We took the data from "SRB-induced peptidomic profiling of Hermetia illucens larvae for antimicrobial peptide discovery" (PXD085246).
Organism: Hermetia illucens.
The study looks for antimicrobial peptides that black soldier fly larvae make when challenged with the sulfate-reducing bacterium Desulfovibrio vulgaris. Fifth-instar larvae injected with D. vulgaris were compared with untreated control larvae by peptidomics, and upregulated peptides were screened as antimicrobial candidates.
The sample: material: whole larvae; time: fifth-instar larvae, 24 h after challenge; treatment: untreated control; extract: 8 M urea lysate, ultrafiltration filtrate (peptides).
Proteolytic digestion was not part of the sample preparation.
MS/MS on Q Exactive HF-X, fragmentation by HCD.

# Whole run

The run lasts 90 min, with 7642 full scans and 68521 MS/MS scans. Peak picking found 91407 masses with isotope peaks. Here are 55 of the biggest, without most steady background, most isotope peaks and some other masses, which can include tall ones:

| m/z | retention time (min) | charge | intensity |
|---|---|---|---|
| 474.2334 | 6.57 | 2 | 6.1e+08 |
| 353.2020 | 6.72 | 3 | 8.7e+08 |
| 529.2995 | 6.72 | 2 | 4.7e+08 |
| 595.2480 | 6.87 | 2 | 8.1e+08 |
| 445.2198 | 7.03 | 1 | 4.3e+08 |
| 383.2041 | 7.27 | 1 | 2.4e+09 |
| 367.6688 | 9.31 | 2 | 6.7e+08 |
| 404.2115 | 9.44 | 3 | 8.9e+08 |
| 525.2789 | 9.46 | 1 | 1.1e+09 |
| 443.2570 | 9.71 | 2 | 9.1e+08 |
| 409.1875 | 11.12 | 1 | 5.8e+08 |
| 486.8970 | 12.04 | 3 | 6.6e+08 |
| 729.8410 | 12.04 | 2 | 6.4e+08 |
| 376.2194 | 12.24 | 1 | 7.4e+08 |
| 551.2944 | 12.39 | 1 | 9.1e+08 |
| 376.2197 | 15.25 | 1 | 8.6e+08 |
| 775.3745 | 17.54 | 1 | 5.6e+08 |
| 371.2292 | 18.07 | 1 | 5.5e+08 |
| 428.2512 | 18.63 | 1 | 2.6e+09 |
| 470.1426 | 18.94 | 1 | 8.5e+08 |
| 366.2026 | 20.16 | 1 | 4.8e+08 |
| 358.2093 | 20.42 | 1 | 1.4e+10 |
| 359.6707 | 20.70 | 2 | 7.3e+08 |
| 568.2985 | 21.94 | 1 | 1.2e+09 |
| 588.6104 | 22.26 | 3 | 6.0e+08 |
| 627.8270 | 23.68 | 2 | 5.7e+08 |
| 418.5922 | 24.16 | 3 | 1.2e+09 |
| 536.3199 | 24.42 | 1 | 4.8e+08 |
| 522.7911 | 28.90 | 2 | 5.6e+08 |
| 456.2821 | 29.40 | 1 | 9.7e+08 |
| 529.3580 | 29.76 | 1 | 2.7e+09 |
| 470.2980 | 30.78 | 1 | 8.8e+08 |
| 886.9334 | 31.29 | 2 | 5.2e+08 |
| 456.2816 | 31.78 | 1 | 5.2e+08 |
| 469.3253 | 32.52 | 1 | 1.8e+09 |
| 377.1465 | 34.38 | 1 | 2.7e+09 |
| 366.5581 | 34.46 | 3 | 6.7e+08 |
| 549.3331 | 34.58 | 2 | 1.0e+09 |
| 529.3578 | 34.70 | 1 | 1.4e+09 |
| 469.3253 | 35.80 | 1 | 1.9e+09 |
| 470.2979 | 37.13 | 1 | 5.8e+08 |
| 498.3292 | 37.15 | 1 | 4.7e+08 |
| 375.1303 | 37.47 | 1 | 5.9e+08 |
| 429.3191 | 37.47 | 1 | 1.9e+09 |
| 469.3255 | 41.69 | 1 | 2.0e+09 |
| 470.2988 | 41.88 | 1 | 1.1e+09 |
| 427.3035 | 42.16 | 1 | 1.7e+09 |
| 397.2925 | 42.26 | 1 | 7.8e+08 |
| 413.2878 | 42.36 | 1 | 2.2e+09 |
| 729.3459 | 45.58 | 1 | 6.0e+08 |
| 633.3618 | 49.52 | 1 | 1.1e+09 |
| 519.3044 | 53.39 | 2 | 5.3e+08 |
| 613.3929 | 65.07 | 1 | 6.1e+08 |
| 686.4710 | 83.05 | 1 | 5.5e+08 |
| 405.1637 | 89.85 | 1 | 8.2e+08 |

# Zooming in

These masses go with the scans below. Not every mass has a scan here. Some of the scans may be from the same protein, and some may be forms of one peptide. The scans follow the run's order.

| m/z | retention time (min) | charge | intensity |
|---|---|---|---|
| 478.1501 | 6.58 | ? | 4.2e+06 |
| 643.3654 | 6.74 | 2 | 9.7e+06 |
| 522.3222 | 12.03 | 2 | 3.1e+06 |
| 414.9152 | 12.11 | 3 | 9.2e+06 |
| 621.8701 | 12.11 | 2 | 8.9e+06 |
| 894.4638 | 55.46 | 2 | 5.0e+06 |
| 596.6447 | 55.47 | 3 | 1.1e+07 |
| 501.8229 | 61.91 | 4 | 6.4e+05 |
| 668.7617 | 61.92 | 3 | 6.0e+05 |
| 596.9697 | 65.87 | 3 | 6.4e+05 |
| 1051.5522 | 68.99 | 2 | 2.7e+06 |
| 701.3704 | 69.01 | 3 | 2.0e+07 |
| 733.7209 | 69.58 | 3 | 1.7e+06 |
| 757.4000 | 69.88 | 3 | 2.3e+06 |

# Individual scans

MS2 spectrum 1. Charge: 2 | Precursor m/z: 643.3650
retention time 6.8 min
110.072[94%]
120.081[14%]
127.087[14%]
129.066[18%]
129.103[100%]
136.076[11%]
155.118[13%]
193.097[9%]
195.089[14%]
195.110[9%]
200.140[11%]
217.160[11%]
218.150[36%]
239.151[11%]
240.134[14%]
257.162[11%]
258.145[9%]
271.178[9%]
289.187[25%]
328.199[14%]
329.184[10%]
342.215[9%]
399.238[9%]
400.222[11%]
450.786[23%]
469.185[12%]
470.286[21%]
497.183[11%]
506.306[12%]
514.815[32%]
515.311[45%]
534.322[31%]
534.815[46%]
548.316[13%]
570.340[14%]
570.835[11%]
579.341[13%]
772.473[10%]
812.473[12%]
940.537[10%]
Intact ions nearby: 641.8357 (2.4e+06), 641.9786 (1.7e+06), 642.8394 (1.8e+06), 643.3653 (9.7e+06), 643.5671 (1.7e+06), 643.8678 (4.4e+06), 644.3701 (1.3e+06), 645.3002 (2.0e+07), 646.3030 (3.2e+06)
Annotation: no ion series assigned
Top hit: no reliable match

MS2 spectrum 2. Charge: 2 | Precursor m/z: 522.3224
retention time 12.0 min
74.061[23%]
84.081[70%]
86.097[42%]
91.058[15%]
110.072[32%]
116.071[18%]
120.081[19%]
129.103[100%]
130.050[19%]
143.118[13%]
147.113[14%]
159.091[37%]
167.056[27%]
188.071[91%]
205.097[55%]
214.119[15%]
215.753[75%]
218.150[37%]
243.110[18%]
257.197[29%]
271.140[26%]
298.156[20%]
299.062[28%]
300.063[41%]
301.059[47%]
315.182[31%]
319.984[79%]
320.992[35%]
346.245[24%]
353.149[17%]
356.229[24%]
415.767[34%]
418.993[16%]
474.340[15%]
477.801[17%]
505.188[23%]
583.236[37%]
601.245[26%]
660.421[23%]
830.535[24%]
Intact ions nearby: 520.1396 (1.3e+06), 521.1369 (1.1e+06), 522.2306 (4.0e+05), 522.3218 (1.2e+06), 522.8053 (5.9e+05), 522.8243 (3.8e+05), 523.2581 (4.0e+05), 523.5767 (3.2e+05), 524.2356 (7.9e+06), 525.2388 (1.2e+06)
Annotation: 84.081 [imm. K-NH3], 86.097 [imm. L/I], 159.091 [imm. W], 214.119 [b3], 218.150 [y2], 271.140 [b4], 346.245 [y3], 415.767 [y7++], 474.340 [y4], 477.801 [b9++], 660.421 [y5]
Top hit: GGVGLWKKKA, probability 0.99
Source protein: Uncharacterized protein (HERILL_LOCUS4017, A0A7R8YQ07)

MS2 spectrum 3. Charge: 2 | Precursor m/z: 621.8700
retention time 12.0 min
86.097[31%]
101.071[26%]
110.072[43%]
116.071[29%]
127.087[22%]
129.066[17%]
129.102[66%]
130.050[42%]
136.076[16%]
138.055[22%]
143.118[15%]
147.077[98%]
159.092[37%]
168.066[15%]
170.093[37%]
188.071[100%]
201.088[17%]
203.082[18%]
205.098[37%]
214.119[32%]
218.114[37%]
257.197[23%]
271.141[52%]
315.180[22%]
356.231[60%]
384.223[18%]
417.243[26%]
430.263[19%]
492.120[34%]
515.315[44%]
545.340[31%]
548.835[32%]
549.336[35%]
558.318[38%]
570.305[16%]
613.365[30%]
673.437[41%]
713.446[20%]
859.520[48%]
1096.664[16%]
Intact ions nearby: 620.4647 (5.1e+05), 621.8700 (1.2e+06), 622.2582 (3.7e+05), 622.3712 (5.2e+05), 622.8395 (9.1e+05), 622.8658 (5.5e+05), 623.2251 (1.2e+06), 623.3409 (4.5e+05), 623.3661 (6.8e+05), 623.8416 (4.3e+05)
Against scan 2, the neutral mass is about 199.10 Da heavier. Shared peaks include that scan's b3 and b4. Moved by the same mass, divided by the ion's charge: that scan's y2 to 417.243 (y4 here), y3 to 545.340 (y5 here), y4 to 673.437 (y6 here), y5 to 859.520 (y7 here), y7++ to 515.315 (y9++ here).
Annotation: 86.097 [imm. L/I], 101.071 [imm. Q], 129.066 [y1-H2O], 130.050 [y1-NH3], 147.077 [y1], 159.092 [imm. W], 201.088 [y2-NH3], 214.119 [b3], 218.114 [y2], 257.197 [int KK], 271.141 [b4], 315.180 [int WK], 356.231 [a5], 384.223 [b5], 417.243 [y4], 430.263 [y7++], 515.315 [y9++], 545.340 [y5], 548.835 [b11++], 549.336 [b11++ isotope], 570.305 [b6], 673.437 [y6], 859.520 [y7], 1096.664 [b11]
Top hit: GGVGLWKKKAAQ, probability 0.99
Source protein: Uncharacterized protein (HERILL_LOCUS4017, A0A7R8YQ07)

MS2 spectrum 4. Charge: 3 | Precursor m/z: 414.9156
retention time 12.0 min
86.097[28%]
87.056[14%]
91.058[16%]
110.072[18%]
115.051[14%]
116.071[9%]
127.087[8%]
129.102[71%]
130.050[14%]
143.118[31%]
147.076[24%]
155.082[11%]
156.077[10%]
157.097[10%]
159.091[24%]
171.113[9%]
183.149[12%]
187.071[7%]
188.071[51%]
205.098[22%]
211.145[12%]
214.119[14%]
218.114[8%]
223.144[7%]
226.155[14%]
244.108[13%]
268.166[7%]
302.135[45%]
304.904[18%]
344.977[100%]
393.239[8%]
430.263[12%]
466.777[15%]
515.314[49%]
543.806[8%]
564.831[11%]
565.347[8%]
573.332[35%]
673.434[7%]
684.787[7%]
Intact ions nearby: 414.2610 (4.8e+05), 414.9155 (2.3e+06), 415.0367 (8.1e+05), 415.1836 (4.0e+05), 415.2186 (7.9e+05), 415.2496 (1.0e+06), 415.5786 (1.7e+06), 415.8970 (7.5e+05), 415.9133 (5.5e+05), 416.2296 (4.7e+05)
The same neutral mass as scan 3, in a different charge state and at about the same time. Shared peaks include scan 3's b3, y1, y2, y6, y7++ and y9++.
Annotation: 86.097 [imm. L/I], 87.056 [a2], 115.051 [b2], 130.050 [y1-NH3], 147.076 [y1], 159.091 [imm. W], 214.119 [b3], 218.114 [y2], 430.263 [y7++], 515.314 [y9++], 673.434 [y6]
Top hit: GGVGLWKKKAAQ, probability 0.99
Source protein: Uncharacterized protein (HERILL_LOCUS4017, A0A7R8YQ07)

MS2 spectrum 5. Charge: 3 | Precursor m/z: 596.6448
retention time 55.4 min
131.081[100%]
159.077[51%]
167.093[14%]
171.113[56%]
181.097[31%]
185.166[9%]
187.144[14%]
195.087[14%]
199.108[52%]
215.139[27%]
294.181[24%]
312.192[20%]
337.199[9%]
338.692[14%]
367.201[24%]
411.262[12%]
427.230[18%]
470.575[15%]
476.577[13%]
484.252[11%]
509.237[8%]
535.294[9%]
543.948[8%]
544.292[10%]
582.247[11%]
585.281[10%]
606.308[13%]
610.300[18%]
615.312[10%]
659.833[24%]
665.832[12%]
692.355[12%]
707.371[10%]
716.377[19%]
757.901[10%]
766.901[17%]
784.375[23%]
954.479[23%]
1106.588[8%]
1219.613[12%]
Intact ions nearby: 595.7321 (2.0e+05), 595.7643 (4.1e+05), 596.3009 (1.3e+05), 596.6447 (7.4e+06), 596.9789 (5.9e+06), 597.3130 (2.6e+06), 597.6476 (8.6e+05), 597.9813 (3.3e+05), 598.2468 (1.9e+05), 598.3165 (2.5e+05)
Annotation: 131.081 [a2], 159.077 [b2], 167.093 [int GH-CO], 171.113 [int VA], 181.097 [int PT-H2O], 187.144 [int TL-CO], 195.087 [int GH], 199.108 [int PT], 215.139 [int TL], 294.181 [int PTL-H2O], 312.192 [int PTL], 411.262 [int PTLV], 427.230 [y4], 484.252 [y5], 610.300 [y13++], 659.833 [y14++], 707.371 [y15-H2O++], 716.377 [y15++], 757.901 [y16-H2O++], 766.901 [y16++], 784.375 [y8], 954.479 [y10], 1219.613 [y13]
Top hit: SAPTLVAGHGLGGWGHSAL, probability 0.99
Source protein: Uncharacterized protein (HERILL_LOCUS4017, A0A7R8YQ07)

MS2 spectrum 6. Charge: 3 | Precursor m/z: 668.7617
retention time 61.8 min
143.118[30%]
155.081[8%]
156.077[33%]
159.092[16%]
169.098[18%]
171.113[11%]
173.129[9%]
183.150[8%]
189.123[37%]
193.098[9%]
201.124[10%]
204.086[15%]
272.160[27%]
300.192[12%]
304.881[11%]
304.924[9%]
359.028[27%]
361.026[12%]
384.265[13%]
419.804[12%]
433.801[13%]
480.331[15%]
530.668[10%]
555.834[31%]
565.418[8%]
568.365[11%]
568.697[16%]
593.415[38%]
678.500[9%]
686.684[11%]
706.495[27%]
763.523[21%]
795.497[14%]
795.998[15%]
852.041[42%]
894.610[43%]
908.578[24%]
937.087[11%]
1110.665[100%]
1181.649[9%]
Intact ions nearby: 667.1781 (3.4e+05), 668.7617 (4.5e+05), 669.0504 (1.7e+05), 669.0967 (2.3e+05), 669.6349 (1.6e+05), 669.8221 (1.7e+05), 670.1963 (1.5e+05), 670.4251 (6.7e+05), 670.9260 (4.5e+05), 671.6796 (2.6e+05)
Annotation: 171.113 [y2-H2O], 189.123 [y2], 384.265 [b7++], 433.801 [b8++], 480.331 [b4-NH3], 555.834 [b10++], 593.415 [int PRIIL], 706.495 [int PRIILL], 795.497 [b14++], 795.998 [b14++ isotope], 852.041 [b15++], 894.610 [y8], 908.578 [b16++], 937.087 [b17++], 1110.665 [b10]
Top hit: LRKVKAAVEDPRIILLGL, probability 0.90
Source protein: Dihydrolipoyllysine-residue succinyltransferase component of 2-oxoglutarate dehydrogenase complex, mitochondrial (HERILL_LOCUS15969, A0A7R8V6G0)

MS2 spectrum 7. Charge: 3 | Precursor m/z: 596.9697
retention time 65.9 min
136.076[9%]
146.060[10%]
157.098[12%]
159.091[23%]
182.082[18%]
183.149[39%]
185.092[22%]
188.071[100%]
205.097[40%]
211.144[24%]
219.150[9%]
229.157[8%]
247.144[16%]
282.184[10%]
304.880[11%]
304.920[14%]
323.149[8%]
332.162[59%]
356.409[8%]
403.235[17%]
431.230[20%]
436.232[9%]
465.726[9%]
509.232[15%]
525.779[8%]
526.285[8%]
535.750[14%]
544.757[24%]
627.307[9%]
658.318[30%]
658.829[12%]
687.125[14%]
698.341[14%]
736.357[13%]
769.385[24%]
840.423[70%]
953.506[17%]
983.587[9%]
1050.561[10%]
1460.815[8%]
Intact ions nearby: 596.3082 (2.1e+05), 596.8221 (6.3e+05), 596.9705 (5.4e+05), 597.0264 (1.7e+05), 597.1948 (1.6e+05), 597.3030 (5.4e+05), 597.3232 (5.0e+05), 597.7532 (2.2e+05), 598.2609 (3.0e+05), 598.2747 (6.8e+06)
Annotation: 159.091 [imm. W], 205.097 [y1], 323.149 [b4], 436.232 [b5], 465.726 [b10++], 509.232 [b11++], 535.750 [b12-H2O++], 544.757 [b12++], 658.318 [b15++], 736.357 [b8]
Top hit: AGHGLGGWGHSALGGVGLW, probability 0.90
Source protein: Uncharacterized protein (HERILL_LOCUS4017, A0A7R8YQ07)

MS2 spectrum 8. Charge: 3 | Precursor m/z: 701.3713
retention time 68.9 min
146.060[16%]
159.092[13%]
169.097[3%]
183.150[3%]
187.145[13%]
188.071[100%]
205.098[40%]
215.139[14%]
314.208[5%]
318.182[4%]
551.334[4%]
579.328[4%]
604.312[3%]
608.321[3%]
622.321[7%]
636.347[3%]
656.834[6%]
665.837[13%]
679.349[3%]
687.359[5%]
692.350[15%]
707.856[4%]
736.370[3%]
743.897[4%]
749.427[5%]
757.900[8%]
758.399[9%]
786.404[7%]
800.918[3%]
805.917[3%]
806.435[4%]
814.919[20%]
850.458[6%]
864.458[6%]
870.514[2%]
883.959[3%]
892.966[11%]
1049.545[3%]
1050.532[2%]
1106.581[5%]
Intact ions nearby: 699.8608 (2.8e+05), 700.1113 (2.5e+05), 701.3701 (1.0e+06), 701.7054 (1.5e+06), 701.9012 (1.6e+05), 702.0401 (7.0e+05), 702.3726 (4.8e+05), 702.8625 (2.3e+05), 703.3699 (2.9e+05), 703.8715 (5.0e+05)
Compared with scan 7, the neutral mass is about 313.20 Da heavier. Recurring here: that scan's y1. Moved by the same mass, divided by the ion's charge: scan 7's b4 to 636.347 (b7 here), b5 to 749.427 (b8 here), b8 to 1049.545 (b11 here), b10++ to 622.321 (b13++ here), b11++ to 665.837 (b14++ here).
Annotation: 159.092 [imm. W], 187.145 [a2], 205.098 [y1], 215.139 [b2], 314.208 [b3], 318.182 [y2], 551.334 [a6], 579.328 [b6], 622.321 [b13++], 636.347 [b7], 656.834 [b14-H2O++], 665.837 [b14++], 692.350 [b15-H2O++], 749.427 [b8], 757.900 [b16++], 758.399 [b16++ isotope], 786.404 [b17++], 805.917 [b18-H2O++], 814.919 [b18++], 864.458 [b19++], 883.959 [b20-H2O++], 892.966 [b20++], 1049.545 [b11], 1106.581 [b12]
Top hit: TLVAGHGLGGWGHSALGGVGLW, probability 0.99
Source protein: Uncharacterized protein (HERILL_LOCUS4017, A0A7R8YQ07)

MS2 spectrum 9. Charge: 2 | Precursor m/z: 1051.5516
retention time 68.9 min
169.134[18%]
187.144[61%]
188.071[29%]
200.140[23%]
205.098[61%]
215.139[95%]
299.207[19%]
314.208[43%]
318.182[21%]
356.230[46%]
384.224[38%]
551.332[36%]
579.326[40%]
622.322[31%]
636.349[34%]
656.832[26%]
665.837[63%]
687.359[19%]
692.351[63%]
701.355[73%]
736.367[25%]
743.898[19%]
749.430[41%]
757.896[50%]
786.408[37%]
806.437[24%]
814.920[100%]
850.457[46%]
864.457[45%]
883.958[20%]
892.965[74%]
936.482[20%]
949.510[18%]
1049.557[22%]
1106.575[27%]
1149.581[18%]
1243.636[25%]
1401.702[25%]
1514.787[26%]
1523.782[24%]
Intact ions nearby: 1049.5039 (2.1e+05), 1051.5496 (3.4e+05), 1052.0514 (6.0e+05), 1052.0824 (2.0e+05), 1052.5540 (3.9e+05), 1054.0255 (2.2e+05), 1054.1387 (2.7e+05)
The same neutral mass as scan 8, at another charge and at about the same time. Recurring here: scan 8's b14++, b16++, b17++, b18++, b19++, b20++, y1 and y2.
Annotation: 187.144 [a2], 205.098 [y1], 215.139 [b2], 314.208 [b3], 318.182 [y2], 551.332 [a6], 579.326 [b6], 622.322 [b13++], 636.349 [b7], 656.832 [b14-H2O++], 665.837 [b14++], 692.351 [b15-H2O++], 701.355 [b15++], 749.430 [b8], 757.896 [b16++], 786.408 [b17++], 814.920 [b18++], 864.457 [b19++], 883.958 [b20-H2O++], 892.965 [b20++], 949.510 [b21++], 1049.557 [b11], 1106.575 [b12], 1243.636 [b13], 1401.702 [b15], 1514.787 [b16], 1523.782 [y16]
Top hit: TLVAGHGLGGWGHSALGGVGLW, probability 0.99
Source protein: Uncharacterized protein (HERILL_LOCUS4017, A0A7R8YQ07)

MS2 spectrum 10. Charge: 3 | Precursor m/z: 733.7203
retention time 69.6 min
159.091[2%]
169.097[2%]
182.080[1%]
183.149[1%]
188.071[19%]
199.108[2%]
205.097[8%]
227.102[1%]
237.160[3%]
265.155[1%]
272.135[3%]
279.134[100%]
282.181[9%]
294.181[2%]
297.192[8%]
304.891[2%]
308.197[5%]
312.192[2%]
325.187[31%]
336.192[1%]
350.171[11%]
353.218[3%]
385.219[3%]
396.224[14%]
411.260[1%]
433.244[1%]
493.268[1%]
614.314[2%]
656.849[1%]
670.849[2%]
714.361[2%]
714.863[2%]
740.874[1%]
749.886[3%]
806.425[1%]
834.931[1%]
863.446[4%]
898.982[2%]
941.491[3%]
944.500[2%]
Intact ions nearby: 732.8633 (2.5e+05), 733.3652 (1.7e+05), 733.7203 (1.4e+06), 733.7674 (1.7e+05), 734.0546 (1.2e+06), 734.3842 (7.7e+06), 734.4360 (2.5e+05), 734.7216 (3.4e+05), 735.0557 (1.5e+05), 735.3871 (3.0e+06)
Compared with scan 8, this peptide measures about 97.05 Da heavier. Recurring here: that scan's y1. Moved by the same mass, divided by the ion's charge: scan 8's b2 to 312.192 (b3 here), b3 to 411.260 (b4 here), b13++ to 670.849 (b14++ here), b14++ to 714.361 (b15++ here), b16++ to 806.425 (b17++ here).
Annotation: 159.091 [imm. W], 199.108 [b2], 205.097 [y1], 294.181 [b3-H2O], 312.192 [b3], 411.260 [b4], 670.849 [b14++], 714.361 [b15++], 714.863 [b15++ isotope], 740.874 [b16-H2O++], 749.886 [b16++], 806.425 [b17++], 834.931 [b18++], 863.446 [b19++], 941.491 [b21++]
Top hit: PTLVAGHGLGGWGHSALGGVGLW, probability 0.90
Source protein: Uncharacterized protein (HERILL_LOCUS4017, A0A7R8YQ07)

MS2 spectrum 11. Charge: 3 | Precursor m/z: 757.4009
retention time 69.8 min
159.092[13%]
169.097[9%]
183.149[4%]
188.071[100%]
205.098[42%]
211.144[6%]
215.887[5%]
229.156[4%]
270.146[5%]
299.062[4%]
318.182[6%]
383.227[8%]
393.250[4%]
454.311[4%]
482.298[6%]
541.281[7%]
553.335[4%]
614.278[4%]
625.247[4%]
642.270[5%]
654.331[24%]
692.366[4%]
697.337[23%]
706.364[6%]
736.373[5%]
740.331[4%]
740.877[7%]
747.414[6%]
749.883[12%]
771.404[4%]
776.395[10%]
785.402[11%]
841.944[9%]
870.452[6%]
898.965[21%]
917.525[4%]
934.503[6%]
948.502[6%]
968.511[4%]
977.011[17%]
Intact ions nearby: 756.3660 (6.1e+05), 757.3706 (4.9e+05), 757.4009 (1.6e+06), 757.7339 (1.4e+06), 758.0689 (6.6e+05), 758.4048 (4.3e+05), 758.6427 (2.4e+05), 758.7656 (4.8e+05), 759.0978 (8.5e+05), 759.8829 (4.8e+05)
Against scan 10, this peptide measures about 71.04 Da heavier. The peaks in common include that scan's y1. Shifted by that mass, divided by the ion's charge: scan 10's b2 to 270.146 (b3 here), b3 to 383.227 (b4 here), b4 to 482.298 (b5 here), b14++ to 706.364 (b15++ here), b15++ to 749.883 (b16++ here).
Annotation: 159.092 [imm. W], 169.097 [b2], 205.098 [y1], 270.146 [b3], 318.182 [y2], 383.227 [b4], 482.298 [b5], 553.335 [b6], 706.364 [b15++], 740.877 [b16-H2O++], 747.414 [b8], 749.883 [b16++], 776.395 [b17-H2O++], 785.402 [b17++], 841.944 [b18++], 870.452 [b19++], 898.965 [b20++], 917.525 [b10], 948.502 [b21++], 977.011 [b22++]
Top hit: APTLVAGHGLGGWGHSALGGVGLW, probability 0.99
Source protein: Uncharacterized protein (HERILL_LOCUS4017, A0A7R8YQ07)

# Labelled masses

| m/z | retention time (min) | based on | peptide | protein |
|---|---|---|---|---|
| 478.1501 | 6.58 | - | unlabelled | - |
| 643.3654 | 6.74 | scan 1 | unlabelled | - |
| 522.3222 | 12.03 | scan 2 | GGVGLWKKKA | Uncharacterized protein (A0A7R8YQ07) |
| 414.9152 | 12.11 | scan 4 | GGVGLWKKKAAQ | Uncharacterized protein (A0A7R8YQ07) |
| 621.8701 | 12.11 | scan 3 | GGVGLWKKKAAQ | Uncharacterized protein (A0A7R8YQ07) |
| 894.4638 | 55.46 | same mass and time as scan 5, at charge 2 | SAPTLVAGHGLGGWGHSAL | Uncharacterized protein (A0A7R8YQ07) |
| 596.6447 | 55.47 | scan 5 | SAPTLVAGHGLGGWGHSAL | Uncharacterized protein (A0A7R8YQ07) |
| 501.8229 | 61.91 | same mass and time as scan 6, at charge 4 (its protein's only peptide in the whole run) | LRKVKAAVEDPRIILLGL | Dihydrolipoyllysine-residue succinyltransferase component of 2-oxoglutarate dehydrogenase complex, mitochondrial (A0A7R8V6G0) (rests on one peptide) |
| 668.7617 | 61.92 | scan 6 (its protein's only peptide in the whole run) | LRKVKAAVEDPRIILLGL | Dihydrolipoyllysine-residue succinyltransferase component of 2-oxoglutarate dehydrogenase complex, mitochondrial (A0A7R8V6G0) (rests on one peptide) |
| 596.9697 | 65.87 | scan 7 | AGHGLGGWGHSALGGVGLW | Uncharacterized protein (A0A7R8YQ07) |
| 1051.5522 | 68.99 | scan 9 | TLVAGHGLGGWGHSALGGVGLW | Uncharacterized protein (A0A7R8YQ07) |
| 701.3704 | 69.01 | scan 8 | TLVAGHGLGGWGHSALGGVGLW | Uncharacterized protein (A0A7R8YQ07) |
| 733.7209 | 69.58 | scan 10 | PTLVAGHGLGGWGHSALGGVGLW | Uncharacterized protein (A0A7R8YQ07) |
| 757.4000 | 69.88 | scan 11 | APTLVAGHGLGGWGHSALGGVGLW | Uncharacterized protein (A0A7R8YQ07) |

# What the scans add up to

- Scans 2, 3, 4, 5, 7, 8, 9, 10 and 11: 7 peptides of Uncharacterized protein (HERILL_LOCUS4017, A0A7R8YQ07). These scans cover residues 71-101 of its 101 residues.